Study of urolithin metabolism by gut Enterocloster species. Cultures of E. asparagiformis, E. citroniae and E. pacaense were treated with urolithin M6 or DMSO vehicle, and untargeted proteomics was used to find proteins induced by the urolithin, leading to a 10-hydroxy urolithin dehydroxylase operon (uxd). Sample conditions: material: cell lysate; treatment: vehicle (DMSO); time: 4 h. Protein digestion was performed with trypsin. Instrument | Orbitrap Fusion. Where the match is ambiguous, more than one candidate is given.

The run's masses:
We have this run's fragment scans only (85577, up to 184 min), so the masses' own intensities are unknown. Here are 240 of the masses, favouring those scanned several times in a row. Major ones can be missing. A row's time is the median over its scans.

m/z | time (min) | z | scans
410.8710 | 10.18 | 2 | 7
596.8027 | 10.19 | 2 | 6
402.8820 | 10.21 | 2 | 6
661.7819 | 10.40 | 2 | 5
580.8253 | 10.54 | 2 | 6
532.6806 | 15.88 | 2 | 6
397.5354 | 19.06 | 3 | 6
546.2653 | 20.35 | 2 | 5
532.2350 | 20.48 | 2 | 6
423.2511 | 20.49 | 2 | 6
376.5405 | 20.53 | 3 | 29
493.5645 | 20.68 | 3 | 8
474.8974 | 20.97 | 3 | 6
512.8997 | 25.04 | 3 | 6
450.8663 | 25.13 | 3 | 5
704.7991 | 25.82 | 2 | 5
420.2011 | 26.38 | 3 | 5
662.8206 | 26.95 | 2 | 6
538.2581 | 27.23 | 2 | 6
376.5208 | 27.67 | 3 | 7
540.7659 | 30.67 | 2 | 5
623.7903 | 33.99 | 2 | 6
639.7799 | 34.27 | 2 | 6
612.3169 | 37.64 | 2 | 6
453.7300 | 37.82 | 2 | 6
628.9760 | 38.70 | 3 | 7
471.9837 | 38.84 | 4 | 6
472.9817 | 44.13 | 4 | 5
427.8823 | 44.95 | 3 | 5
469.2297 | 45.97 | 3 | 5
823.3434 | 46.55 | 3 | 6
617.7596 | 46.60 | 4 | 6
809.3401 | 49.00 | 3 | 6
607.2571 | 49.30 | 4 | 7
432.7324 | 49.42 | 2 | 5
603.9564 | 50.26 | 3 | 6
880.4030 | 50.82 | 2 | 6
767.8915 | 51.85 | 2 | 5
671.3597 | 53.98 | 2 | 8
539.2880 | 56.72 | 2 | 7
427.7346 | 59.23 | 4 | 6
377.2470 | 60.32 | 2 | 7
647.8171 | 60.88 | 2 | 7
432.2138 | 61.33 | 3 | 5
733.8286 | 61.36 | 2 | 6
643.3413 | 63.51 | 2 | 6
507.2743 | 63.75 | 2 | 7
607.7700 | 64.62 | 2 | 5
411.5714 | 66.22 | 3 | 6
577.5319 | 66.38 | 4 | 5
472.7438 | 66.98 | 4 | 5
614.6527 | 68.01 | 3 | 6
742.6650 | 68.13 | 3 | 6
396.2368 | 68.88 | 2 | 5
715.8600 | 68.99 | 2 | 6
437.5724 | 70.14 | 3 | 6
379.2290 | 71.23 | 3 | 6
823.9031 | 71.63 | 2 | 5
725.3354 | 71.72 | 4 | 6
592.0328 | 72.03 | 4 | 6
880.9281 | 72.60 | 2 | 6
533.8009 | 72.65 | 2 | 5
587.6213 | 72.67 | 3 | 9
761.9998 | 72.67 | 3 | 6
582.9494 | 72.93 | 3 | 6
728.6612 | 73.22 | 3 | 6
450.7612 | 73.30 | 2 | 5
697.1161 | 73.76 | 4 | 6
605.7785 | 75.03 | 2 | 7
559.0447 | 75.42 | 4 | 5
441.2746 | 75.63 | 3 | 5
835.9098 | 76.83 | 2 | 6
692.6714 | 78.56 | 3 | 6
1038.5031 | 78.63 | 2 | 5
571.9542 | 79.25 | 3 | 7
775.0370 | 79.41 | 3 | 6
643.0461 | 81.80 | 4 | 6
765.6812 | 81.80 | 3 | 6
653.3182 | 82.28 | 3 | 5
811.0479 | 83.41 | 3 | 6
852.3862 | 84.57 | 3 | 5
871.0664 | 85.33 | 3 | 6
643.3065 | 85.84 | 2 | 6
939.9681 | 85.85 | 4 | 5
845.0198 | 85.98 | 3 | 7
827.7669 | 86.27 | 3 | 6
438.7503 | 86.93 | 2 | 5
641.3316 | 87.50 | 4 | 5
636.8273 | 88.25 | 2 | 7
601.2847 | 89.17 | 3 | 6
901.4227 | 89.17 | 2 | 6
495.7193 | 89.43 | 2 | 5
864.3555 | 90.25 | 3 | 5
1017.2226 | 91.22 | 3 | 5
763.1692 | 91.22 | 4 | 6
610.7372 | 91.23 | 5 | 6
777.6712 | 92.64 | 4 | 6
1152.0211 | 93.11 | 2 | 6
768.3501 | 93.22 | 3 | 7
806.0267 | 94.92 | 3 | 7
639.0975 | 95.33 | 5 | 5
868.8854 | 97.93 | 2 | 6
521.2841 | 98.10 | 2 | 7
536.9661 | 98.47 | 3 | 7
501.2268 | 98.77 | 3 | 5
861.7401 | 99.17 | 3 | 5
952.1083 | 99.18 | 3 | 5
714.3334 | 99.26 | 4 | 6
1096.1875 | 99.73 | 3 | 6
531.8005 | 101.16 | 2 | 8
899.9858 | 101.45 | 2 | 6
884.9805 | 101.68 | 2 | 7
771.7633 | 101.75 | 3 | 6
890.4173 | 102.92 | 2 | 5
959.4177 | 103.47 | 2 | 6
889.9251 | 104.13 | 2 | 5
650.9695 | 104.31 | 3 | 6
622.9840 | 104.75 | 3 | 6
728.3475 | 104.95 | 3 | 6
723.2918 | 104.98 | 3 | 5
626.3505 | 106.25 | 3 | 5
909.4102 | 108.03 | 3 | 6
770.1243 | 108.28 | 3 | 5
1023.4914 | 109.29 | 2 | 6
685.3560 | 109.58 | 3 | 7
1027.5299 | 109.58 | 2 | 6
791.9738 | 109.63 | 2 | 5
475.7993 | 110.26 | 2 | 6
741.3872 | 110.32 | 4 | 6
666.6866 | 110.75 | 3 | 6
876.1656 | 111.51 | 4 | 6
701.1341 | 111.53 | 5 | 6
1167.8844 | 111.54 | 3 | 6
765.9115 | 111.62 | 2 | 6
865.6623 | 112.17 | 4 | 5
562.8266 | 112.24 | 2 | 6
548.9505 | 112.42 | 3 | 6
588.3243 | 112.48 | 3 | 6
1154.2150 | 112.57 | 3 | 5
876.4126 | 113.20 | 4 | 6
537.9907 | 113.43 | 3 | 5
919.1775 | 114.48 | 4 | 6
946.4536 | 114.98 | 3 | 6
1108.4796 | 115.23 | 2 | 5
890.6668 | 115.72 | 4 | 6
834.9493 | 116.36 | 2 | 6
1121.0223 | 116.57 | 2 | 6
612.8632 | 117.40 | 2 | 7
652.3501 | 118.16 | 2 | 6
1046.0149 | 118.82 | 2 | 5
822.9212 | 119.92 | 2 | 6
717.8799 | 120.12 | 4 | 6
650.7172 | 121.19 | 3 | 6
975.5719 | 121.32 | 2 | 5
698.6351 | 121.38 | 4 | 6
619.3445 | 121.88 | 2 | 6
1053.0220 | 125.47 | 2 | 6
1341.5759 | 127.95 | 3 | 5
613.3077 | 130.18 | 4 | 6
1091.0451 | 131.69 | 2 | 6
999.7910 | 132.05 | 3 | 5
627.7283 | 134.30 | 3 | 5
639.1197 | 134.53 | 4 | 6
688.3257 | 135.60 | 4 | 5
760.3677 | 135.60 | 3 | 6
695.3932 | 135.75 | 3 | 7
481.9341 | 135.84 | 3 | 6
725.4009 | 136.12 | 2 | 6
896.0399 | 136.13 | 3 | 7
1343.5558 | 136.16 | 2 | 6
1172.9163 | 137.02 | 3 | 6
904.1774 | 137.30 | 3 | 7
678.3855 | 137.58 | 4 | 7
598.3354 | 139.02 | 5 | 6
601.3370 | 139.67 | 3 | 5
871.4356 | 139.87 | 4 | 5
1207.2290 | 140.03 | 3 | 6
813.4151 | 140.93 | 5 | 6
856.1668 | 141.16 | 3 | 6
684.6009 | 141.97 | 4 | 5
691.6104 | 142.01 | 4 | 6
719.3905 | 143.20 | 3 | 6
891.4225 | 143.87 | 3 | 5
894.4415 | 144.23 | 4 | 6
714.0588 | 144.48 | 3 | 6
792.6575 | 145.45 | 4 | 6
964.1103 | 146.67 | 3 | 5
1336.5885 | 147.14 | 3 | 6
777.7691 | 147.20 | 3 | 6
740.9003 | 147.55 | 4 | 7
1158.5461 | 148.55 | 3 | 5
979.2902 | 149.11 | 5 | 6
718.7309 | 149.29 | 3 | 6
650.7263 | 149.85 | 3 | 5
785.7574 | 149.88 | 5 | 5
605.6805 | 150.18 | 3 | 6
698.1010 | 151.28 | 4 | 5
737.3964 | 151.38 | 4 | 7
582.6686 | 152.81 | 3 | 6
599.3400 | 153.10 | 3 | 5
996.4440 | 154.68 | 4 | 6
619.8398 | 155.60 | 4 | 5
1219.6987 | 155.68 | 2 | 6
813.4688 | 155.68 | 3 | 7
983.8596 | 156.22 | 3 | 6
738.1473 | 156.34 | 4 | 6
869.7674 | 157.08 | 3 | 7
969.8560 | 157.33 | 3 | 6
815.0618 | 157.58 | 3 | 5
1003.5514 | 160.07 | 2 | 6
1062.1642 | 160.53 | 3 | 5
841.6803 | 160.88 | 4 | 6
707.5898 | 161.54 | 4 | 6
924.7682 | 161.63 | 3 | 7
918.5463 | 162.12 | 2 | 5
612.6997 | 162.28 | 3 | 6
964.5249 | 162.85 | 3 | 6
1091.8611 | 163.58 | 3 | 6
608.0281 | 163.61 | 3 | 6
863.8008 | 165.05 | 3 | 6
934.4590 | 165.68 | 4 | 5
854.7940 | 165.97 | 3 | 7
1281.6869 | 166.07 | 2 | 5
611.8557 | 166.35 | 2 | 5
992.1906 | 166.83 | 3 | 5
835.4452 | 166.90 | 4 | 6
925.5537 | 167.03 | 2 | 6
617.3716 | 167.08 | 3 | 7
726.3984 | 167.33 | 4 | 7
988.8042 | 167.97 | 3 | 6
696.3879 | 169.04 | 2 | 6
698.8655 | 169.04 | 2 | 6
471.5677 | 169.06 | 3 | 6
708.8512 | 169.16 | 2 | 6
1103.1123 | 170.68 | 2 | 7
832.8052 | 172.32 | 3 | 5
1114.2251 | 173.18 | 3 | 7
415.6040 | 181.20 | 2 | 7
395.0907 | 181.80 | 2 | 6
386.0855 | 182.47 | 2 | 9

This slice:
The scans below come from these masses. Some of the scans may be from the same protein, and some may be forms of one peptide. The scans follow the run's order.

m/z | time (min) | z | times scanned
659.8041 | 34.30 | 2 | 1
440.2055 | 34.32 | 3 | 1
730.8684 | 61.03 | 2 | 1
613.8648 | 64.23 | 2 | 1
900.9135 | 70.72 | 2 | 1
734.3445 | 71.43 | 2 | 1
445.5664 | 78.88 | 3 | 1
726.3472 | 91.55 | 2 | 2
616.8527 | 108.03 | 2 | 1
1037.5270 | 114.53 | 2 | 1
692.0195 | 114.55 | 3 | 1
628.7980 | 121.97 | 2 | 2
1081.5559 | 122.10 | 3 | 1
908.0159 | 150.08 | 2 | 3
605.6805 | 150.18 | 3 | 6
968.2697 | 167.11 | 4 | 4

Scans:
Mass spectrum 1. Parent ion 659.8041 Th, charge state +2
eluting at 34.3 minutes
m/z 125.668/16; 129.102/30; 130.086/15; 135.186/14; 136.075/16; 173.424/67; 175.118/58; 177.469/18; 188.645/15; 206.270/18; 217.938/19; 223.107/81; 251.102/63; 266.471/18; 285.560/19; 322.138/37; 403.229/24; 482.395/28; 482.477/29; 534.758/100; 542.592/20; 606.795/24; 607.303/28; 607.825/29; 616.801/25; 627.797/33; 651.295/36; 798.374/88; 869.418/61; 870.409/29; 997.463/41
First choice: SYAQAHEEVER
How sure: near certain, 99%
Source protein: histidine kinase (CLOSTASPAR_06009, C0D9Q9, [Clostridium] asparagiforme)
Fragment ions:
y1	175.118
y3	403.229
y6	798.374
y7	869.418
y8	997.463
y9++	534.758
b2	251.102
b3	322.138
a2	223.107
p-NH3++	651.295
Y immonium	136.075

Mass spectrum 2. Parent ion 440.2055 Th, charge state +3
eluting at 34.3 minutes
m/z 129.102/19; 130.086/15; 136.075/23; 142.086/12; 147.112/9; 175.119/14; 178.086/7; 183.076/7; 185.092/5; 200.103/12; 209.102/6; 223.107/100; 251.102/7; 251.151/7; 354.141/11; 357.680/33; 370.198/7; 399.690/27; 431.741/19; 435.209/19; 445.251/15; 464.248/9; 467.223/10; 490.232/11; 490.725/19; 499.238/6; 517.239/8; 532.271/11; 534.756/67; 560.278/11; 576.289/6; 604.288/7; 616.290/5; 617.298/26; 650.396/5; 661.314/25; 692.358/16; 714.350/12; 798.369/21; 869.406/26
The same neutral mass as scan 1, at another charge and at about the same time. Recurring here: that scan's b2, y1, y6, y7 and y9++.
First choice: SYAQAHEEVER
How sure: near certain, 99%
Source protein: histidine kinase (CLOSTASPAR_06009, C0D9Q9, [Clostridium] asparagiforme)
Fragment ions:
y1	175.119
y4	532.271
y5	661.314
y6	798.369
y6++	399.690
y7	869.406
y7++	435.209
y8++	499.238
y9++	534.756
y10++	616.290
b2	251.102
y8-H2O++	490.232
y8-NH3++	490.725
a2	223.107
internal-AQ	200.103
internal-AH	209.102
Y immonium	136.075

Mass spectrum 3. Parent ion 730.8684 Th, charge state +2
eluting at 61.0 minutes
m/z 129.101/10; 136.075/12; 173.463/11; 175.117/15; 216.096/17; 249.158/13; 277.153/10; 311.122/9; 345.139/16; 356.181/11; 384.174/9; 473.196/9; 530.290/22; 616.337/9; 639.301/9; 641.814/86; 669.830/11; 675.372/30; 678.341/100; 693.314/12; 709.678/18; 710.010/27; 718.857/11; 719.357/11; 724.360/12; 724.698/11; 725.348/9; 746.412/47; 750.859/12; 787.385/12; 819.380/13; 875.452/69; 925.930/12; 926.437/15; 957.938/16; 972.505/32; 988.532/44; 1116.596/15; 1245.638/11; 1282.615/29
First choice: TNEQLEASQTALR
How sure: near certain, 99%
Source protein: histidine kinase (CLOSTASPAR_06009, C0D9Q9, [Clostridium] asparagiforme)
Fragment ions:
y1	175.117
y6	675.372
y7	746.412
y8	875.452
y9	988.532
y10	1116.596
y11	1245.638
b2	216.096
b3	345.139
b4	473.196

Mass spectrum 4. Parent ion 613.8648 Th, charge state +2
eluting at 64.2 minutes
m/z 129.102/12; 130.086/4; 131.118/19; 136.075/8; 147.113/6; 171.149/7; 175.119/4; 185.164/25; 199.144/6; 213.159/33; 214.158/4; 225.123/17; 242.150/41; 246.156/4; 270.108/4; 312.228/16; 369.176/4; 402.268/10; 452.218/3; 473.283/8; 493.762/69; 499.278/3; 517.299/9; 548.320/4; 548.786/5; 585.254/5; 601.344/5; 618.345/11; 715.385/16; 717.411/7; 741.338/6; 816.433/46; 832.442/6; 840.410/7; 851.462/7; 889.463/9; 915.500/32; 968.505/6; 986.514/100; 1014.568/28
First choice: LVVVTNQAGVAR
How sure: near certain, 99%
Source protein: D,D-heptose 1,7-bisphosphate phosphatase (gmhB, A0A3E2VS78, Enterocloster citroniae)
Fragment ions:
y1	175.119
y2	246.156
y5	473.283
y6	601.344
y7	715.385
y8	816.433
y9	915.500
y10	1014.568
b2	213.159
b3	312.228
y10-NH3++	499.278
y11-H2O++	548.320
a2	185.164
Likely co-fragmented peptide: IQPGDVTDGVVK, 2+, precursor 614.33. Ions: y1 147.113, b2 242.150, y4 402.268, y5 517.299, y6 618.345, y7 717.411, y8 832.442, y9 889.463, y10 986.514

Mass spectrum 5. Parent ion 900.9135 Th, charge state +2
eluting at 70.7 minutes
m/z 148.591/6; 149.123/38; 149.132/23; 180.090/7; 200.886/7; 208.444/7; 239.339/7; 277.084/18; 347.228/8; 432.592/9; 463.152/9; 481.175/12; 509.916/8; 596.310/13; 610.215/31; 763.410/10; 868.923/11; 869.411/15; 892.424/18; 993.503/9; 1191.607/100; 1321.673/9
First choice: FGEM(+15.99)EPTTETTDVTVK
How sure: very likely, 90%
Source protein: DUF5105 domain-containing protein (WMQ36_17705, A0ABV1D9X3, Enterocloster hominis)
Fragment ions:
y3	347.228
y7	763.410
y9	993.503
y11	1191.607
y11++	596.310
b4	481.175
b5	610.215
internal-EM(+15.99)	277.084

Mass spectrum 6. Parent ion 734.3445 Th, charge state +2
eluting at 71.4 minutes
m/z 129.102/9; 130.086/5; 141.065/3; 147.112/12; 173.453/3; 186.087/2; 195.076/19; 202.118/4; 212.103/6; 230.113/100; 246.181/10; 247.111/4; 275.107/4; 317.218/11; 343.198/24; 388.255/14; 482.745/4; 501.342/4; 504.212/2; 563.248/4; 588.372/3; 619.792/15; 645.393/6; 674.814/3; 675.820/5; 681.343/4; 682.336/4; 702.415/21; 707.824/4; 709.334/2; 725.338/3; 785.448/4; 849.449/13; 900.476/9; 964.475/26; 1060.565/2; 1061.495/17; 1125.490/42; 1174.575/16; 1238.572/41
First choice: TQLC[+58.0055]DM[+15.9949]GGSIAAVK
How sure: very likely, 90%
Source protein: Glyoxylate carboligase (ABID13_002831, A0AA41K554, Enterocloster citroniae)
Fragment ions:
y1	147.112
y2	246.181
y3	317.218
y4	388.255
y5	501.342
y6	588.372
y7	645.393
y8	702.415
y9	849.449
y10	964.475
y10++	482.745
y11	1125.490
y11++	563.248
y12	1238.572
y12++	619.792
b2	230.113
b3	343.198
b4	504.212
y1-H2O	129.102
y1-NH3	130.086
y9-CH4SO	785.448
y10-CH4SO	900.476
y11-CH4SO	1061.495
y12-CH4SO	1174.575
y13-H2O++	674.814
b2-H2O	212.103
a2	202.118
p-H2O++	725.338
internal-LC[+58.0055]-CO	247.111
internal-LC[+58.0055]	275.107

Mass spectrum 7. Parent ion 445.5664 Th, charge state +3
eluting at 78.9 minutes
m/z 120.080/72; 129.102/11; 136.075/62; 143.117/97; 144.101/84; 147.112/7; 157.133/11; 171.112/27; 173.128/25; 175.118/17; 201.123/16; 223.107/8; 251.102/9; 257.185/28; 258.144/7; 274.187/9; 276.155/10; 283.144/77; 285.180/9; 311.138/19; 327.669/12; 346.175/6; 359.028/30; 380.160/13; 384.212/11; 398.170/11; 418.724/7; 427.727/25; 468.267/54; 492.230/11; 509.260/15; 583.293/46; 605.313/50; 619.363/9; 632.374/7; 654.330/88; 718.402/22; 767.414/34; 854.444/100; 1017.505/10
First choice: AVFYSLADGHVR
How sure: near certain, 99%
Source protein: ArsR family transcriptional regulator (ABID13_001907, A0A3E2VDX0, Enterocloster citroniae)
Fragment ions:
y1	175.118
y2	274.187
y4	468.267
y5	583.293
y6	654.330
y6++	327.669
y7	767.414
y7++	384.212
y8	854.444
y8++	427.727
y9	1017.505
y9++	509.260
b2	171.112
y5-H2O++	283.144
y8-H2O++	418.724
a2	143.117
internal-SL-CO	173.128
internal-SL	201.123
internal-YS-CO	223.107
internal-YS	251.102
internal-FY	311.138
internal-FYS-H2O	380.160
internal-FYS	398.170
F immonium	120.080
Y immonium	136.075

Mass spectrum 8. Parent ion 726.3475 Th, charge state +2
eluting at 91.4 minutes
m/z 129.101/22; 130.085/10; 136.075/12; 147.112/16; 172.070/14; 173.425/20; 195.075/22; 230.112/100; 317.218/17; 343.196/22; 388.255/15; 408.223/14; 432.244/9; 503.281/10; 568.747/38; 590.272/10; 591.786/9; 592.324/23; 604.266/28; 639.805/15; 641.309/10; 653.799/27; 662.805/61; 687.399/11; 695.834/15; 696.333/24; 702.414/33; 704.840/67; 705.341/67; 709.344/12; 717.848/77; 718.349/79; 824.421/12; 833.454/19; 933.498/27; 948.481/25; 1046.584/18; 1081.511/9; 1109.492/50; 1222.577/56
Compared with scan 6, this peptide measures about 15.99 Da lighter. Shared peaks include that scan's b2, b3, y1, y3, y4 and y8. Shifted by that mass: that scan's y9 to 833.454, y10 to 948.481, y11 to 1109.492, y12 to 1222.577.
First choice: TQLC[+58.0055]DMGGSIAAVK
How sure: very likely, 90%
Source protein: Glyoxylate carboligase (ABID13_002831, A0AA41K554, Enterocloster citroniae)
Fragment ions:
y1	147.112
y3	317.218
y4	388.255
y8	702.414
y9	833.454
y10	948.481
y11	1109.492
y12	1222.577
b2	230.112
b3	343.196
y1-H2O	129.101
y1-NH3	130.085
y9-H2O++	408.223

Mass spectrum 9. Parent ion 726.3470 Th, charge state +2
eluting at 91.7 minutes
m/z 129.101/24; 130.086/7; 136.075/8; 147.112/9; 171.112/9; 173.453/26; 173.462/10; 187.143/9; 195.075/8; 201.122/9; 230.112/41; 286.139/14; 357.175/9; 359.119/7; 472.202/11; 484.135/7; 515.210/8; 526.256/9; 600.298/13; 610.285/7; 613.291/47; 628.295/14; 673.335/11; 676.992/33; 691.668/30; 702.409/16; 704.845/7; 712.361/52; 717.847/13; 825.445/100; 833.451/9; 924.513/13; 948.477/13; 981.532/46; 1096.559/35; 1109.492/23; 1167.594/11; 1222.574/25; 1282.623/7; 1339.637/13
The same precursor as scan 8 and at about the same time. The peaks in common include that scan's b2, y1, y8, y9, y10, y11 and y12.
First choice: TQLC[+58.0055]DMGGSIAAVK
How sure: very likely, 90%
Source protein: Glyoxylate carboligase (ABID13_002831, A0AA41K554, Enterocloster citroniae)
Fragment ions:
y1	147.112
y8	702.409
y9	833.451
y10	948.477
y11	1109.492
y12	1222.574
b2	230.112
y1-H2O	129.101
y1-NH3	130.086
Likely co-fragmented peptide: IGDADGVLVSYTSR, 2+, precursor 726.87. Ions: b2 171.112, b3 286.139, b4 357.175, b5 472.202, y4 526.256, y5 613.291, b7 628.295, y6 712.361, y7 825.445, y8 924.513, y9 981.532, y10 1096.559, y11 1167.594, y12 1282.623, y13 1339.637

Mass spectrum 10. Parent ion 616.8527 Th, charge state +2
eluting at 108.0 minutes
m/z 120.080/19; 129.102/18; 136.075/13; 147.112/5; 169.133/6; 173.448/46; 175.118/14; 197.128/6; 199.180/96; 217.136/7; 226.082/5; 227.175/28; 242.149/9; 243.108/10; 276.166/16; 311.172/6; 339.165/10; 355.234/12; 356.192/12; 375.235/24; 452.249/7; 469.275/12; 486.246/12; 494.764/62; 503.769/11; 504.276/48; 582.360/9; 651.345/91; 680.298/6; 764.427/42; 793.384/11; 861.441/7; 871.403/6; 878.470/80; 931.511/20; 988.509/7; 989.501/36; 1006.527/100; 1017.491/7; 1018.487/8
First choice: LIQNLFEVTR
How sure: near certain, 99%
Source protein: histidine kinase (CLOSTASPAR_06009, C0D9Q9, [Clostridium] asparagiforme)
Fragment ions:
y1	175.118
y2	276.166
y3	375.235
y4	504.276
y5	651.345
y6	764.427
y7	878.470
y8	1006.527
y8++	503.769
b2	227.175
b3	355.234
b4	469.275
b5	582.360
y7-NH3	861.441
y8-H2O	988.509
y8-NH3	989.501
y8-H2O++	494.764
b4-NH3	452.249
a2	199.180
internal-IQ	242.149
internal-QN	243.108
internal-IQN	356.192
F immonium	120.080

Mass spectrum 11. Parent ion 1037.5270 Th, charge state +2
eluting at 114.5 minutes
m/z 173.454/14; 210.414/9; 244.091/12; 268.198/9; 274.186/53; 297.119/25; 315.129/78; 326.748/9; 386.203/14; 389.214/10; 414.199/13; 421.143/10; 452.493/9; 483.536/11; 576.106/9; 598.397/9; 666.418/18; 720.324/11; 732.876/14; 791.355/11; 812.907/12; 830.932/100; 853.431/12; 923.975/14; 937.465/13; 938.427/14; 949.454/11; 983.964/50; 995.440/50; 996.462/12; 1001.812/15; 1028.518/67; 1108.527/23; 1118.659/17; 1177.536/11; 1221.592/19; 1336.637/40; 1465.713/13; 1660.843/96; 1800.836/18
First choice: ENAVPVKDLLGFASEDDVR
How sure: near certain, 99%
Source protein: DUF5105 domain-containing protein (WMQ36_17705, A0ABV1D9X3, Enterocloster hominis)
Fragment ions:
y2	274.186
y3	389.214
y6	720.324
y7	791.355
y8	938.427
y9	995.440
y10	1108.527
y11	1221.592
y12	1336.637
y13++	732.876
y15	1660.843
y15++	830.932
b2	244.091
b3	315.129
b4	414.199
b8	853.431
b17	1800.836
b3-H2O	297.119
a4	386.203
p-H2O++	1028.518
internal-PVKDLL	666.418

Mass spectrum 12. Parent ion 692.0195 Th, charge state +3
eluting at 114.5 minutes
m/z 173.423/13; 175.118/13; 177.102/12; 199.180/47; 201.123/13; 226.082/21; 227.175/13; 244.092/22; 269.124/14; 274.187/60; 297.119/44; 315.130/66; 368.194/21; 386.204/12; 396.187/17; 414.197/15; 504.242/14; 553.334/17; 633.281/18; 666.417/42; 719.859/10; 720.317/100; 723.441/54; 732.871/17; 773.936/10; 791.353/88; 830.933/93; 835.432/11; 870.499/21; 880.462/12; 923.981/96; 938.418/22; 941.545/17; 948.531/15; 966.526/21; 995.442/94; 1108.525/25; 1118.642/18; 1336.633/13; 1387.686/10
The same neutral mass as scan 11, at another charge and at about the same time. Recurring here: scan 11's y6, y7, y8, y9, y10, y12, y13++ and y15++.
First choice: ENAVPVKDLLGFASEDDVR
How sure: near certain, 99%
Source protein: DUF5105 domain-containing protein (WMQ36_17705, A0ABV1D9X3, Enterocloster hominis)
Fragment ions:
y1	175.118
y2	274.187
y4	504.242
y5	633.281
y6	720.317
y7	791.353
y8	938.418
y9	995.442
y10	1108.525
y12	1336.633
y13++	732.871
y15++	830.933
y16++	880.462
b2	244.092
b3	315.130
b4	414.197
b9	966.526
b2-H2O	226.082
b3-H2O	297.119
b8-H2O	835.432
a4	386.204
internal-LL-CO	199.180
internal-LL	227.175
internal-PVKDL	553.334
internal-PVKDLL	666.417

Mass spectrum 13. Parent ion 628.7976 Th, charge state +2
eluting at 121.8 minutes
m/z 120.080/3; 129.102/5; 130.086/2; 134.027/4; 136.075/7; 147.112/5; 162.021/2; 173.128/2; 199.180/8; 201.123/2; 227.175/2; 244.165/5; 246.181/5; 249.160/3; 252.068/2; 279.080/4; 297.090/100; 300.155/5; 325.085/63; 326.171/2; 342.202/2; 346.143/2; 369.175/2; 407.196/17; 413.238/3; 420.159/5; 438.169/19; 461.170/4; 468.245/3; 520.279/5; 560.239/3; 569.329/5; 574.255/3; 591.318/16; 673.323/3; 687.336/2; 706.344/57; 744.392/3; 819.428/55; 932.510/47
First choice: C[+58.0055]YLIDAIC[+58.0055]VK
How sure: very likely, 90%
Source protein: Glyoxylate carboligase (ABID13_002831, A0AA41K554, Enterocloster citroniae)
Fragment ions:
y1	147.112
y2	246.181
y3	407.196
y4	520.279
y5	591.318
y6	706.344
y7	819.428
y8	932.510
b2	325.085
b3	438.169
y1-H2O	129.102
y1-NH3	130.086
b3-H2O	420.159
a1	134.027
a2	297.090
internal-LI-CO	199.180
internal-LI	227.175
internal-IDA	300.155
internal-LID	342.202
internal-AIC[+58.0055]	346.143
internal-LIDA	413.238
internal-DAIC[+58.0055]	461.170
Y immonium	136.075

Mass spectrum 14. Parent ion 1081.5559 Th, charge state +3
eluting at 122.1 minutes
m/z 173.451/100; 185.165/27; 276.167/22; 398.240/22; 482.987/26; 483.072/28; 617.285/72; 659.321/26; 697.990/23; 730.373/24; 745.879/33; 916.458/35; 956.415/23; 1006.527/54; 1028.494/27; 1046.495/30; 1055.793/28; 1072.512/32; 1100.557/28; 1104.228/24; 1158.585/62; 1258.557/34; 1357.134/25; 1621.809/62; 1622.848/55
First choice: none found

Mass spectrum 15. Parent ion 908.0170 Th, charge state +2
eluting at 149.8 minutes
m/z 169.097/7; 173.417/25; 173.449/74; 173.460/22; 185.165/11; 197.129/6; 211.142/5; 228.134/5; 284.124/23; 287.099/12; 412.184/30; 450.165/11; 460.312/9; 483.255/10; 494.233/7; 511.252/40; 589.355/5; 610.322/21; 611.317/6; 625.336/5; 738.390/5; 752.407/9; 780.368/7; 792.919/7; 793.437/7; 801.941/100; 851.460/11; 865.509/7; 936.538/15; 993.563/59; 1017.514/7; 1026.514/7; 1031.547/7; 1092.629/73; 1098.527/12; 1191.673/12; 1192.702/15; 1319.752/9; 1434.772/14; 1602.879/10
First choice: LVPADQVVGALYELTVK
How sure: near certain, 99%
Source protein: DUF5105 domain-containing protein (WMQ36_17705, A0ABV1D9X3, Enterocloster hominis)
Fragment ions:
y4	460.312
y5	589.355
y6	752.407
y7	865.509
y8	936.538
y9	993.563
y10	1092.629
y12	1319.752
y13	1434.772
y15	1602.879
y15++	801.941
y16++	851.460
y15-NH3++	793.437
a2	185.165
internal-PA	169.097
internal-VP	197.129
internal-QV	228.134
internal-PAD	284.124
internal-PADQ	412.184
internal-PADQV	511.252
internal-PADQVV	610.322

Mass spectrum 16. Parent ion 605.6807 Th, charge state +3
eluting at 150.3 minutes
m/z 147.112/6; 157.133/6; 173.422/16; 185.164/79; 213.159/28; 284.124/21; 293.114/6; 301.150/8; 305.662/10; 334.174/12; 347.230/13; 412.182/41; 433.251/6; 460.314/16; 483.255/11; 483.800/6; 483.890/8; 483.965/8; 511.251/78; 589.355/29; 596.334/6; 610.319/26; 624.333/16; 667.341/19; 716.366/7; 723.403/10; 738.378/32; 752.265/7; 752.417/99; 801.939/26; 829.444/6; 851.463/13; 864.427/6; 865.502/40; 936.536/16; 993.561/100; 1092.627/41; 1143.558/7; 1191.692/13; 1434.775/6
The same neutral mass as scan 15, in a different charge state. Recurring here: that scan's y6, y7, y8, y9, y10, y13, y15++ and y16++.
First choice: LVPADQVVGALYELTVK
How sure: near certain, 99%
Source protein: DUF5105 domain-containing protein (WMQ36_17705, A0ABV1D9X3, Enterocloster hominis)
Fragment ions:
y1	147.112
y3	347.230
y4	460.314
y5	589.355
y6	752.417
y7	865.502
y7++	433.251
y8	936.536
y9	993.561
y10	1092.627
y11	1191.692
y13	1434.775
y15++	801.939
y16++	851.463
b2	213.159
b6	624.333
b7	723.403
a2	185.164
a6	596.334
internal-PAD	284.124
internal-YE	293.114
internal-PADQ	412.182
internal-PADQV	511.251
internal-PADQVV	610.319

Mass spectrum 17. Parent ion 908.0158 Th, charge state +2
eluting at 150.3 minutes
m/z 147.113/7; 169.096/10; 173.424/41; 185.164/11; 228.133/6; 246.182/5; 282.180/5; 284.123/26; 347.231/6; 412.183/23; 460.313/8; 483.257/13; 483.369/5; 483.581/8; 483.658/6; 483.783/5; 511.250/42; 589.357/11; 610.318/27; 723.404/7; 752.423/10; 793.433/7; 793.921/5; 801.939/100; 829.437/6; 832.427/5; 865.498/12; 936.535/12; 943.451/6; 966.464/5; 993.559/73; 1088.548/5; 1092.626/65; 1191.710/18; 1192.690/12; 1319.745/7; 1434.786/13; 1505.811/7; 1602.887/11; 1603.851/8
Same precursor as scan 15. The peaks in common include that scan's y7, y8, y9, y10, y12, y13, y15 and y15++.
First choice: LVPADQVVGALYELTVK
How sure: near certain, 99%
Source protein: DUF5105 domain-containing protein (WMQ36_17705, A0ABV1D9X3, Enterocloster hominis)
Fragment ions:
y1	147.113
y2	246.182
y3	347.231
y4	460.313
y5	589.357
y6	752.423
y7	865.498
y8	936.535
y9	993.559
y10	1092.626
y11	1191.710
y12	1319.745
y13	1434.786
y14	1505.811
y15	1602.887
y15++	801.939
b7	723.404
y15-NH3++	793.433
a2	185.164
internal-PA	169.096
internal-QV	228.133
internal-PAD	284.123
internal-PADQ	412.183
internal-PADQV	511.250
internal-PADQVV	610.318

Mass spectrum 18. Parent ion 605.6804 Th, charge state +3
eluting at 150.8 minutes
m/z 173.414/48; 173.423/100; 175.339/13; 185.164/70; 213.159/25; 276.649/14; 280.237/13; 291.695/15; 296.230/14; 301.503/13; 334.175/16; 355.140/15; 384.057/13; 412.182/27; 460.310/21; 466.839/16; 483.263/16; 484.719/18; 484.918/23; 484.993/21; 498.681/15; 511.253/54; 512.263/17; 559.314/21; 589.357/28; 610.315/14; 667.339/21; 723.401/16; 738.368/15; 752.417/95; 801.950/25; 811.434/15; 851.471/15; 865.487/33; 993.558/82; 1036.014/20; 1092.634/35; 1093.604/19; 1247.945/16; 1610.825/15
Same neutral mass as scan 15, in a different charge state. Recurring here: that scan's y4, y5, y6, y9, y10, y15++ and y16++.
First choice: LVPADQVVGALYELTVK
How sure: near certain, 99%
Source protein: DUF5105 domain-containing protein (WMQ36_17705, A0ABV1D9X3, Enterocloster hominis)
Fragment ions:
y4	460.310
y5	589.357
y6	752.417
y9	993.558
y10	1092.634
y15++	801.950
y16++	851.471
b2	213.159
b7	723.401
a2	185.164
internal-PADQ	412.182
internal-PADQV	511.253
internal-PADQVV	610.315

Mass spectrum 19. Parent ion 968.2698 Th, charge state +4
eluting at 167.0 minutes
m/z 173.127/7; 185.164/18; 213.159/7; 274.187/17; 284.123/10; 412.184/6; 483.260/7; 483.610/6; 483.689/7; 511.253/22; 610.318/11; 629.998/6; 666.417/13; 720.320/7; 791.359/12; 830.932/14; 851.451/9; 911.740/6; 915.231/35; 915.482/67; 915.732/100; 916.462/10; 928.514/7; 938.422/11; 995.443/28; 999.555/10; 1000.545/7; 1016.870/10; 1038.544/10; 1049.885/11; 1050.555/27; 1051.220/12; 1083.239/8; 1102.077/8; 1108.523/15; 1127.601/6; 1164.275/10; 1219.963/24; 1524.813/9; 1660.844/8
Against scan 11, the neutral mass is about 1796.01 Da heavier. Recurring here: scan 11's y2, y6, y7, y8, y9, y10, y15 and y15++.
First choice: LVPADQVVGALYELTVKENAVPVKDLLGFASEDDVR
How sure: very likely, 90%
Source protein: DUF5105 domain-containing protein (WMQ36_17705, A0ABV1D9X3, Enterocloster hominis)
Fragment ions:
y2	274.187
y6	720.320
y7	791.359
y8	938.422
y9	995.443
y10	1108.523
y15	1660.844
y15++	830.932
y28++	1524.813
y28+++	1016.870
y29+++	1049.885
y34+++	1219.963
y34++++	915.231
b2	213.159
a2	185.164
internal-PAD	284.123
internal-PADQ	412.184
internal-PADQV	511.253
internal-PADQVV	610.318
internal-PVKDLL	666.417
y34++++ isotope	915.482
y34++++ 2nd isotope	915.732

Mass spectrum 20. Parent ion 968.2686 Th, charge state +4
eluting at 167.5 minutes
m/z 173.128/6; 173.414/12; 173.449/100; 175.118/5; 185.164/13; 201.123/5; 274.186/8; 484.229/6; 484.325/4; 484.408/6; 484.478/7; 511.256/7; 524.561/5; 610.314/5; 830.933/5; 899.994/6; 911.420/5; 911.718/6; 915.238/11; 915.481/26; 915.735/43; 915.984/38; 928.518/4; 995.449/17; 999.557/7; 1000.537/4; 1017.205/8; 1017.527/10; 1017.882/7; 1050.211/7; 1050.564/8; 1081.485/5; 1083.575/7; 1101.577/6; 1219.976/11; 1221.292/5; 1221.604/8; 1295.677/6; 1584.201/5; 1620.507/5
Same precursor as scan 19. Recurring here: scan 19's y2, y9, y15++, y34+++ and y34++++.
First choice: LVPADQVVGALYELTVKENAVPVKDLLGFASEDDVR
How sure: toss-up, 60%
Source protein: DUF5105 domain-containing protein (WMQ36_17705, A0ABV1D9X3, Enterocloster hominis), if the peptide is right
Fragment ions:
y1	175.118
y2	274.186
y9	995.449
y11	1221.604
y15++	830.933
y17++	915.984
y20++	1101.577
y34+++	1219.976
y34++++	915.238
a2	185.164
y34++++ isotope	915.481
y34++++ 2nd isotope	915.735

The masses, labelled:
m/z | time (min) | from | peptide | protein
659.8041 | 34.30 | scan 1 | SYAQAHEEVER | histidine kinase (C0D9Q9)
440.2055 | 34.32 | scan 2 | SYAQAHEEVER | histidine kinase (C0D9Q9)
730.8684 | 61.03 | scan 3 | TNEQLEASQTALR | histidine kinase (C0D9Q9)
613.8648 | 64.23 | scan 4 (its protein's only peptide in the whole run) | LVVVTNQAGVAR | gmhB (rests on one peptide)
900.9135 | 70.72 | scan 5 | FGEM(+15.99)EPTTETTDVTVK | DUF5105 domain-containing protein (A0ABV1D9X3)
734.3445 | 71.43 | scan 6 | TQLC[+58.0055]DM[+15.9949]GGSIAAVK | Glyoxylate carboligase (A0AA41K554)
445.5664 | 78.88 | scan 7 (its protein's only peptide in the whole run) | AVFYSLADGHVR | ArsR family transcriptional regulator (A0A3E2VDX0) (rests on one peptide)
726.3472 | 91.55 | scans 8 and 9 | TQLC[+58.0055]DMGGSIAAVK | Glyoxylate carboligase (A0AA41K554)
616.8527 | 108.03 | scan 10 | LIQNLFEVTR | histidine kinase (C0D9Q9)
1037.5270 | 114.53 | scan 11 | ENAVPVKDLLGFASEDDVR | DUF5105 domain-containing protein (A0ABV1D9X3)
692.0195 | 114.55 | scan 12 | ENAVPVKDLLGFASEDDVR | DUF5105 domain-containing protein (A0ABV1D9X3)
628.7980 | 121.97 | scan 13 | C[+58.0055]YLIDAIC[+58.0055]VK | Glyoxylate carboligase (A0AA41K554)
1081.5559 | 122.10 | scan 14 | not assigned | -
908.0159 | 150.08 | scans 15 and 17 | LVPADQVVGALYELTVK | DUF5105 domain-containing protein (A0ABV1D9X3)
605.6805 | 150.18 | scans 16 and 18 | LVPADQVVGALYELTVK | DUF5105 domain-containing protein (A0ABV1D9X3)
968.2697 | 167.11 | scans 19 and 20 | LVPADQVVGALYELTVKENAVPVKDLLGFASEDDVR | DUF5105 domain-containing protein (A0ABV1D9X3)

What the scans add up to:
- Scans 1, 2, 3 and 10: 3 peptides of histidine kinase (CLOSTASPAR_06009, C0D9Q9, [Clostridium] asparagiforme). These scans cover residues 393-403, 422-434 and 487-496 of its 674 residues.
- Scans 5, 11, 12, 15, 16, 17, 18 and 19: 4 peptides of DUF5105 domain-containing protein (WMQ36_17705, A0ABV1D9X3, Enterocloster hominis). These scans cover residues 30-65 and 184-199 of its 233 residues. Scan 20 may belong here too.
- Scans 6, 8, 9 and 13: 2 peptides of Glyoxylate carboligase (ABID13_002831, A0AA41K554, Enterocloster citroniae). These scans cover residues 535-558 of its 564 residues.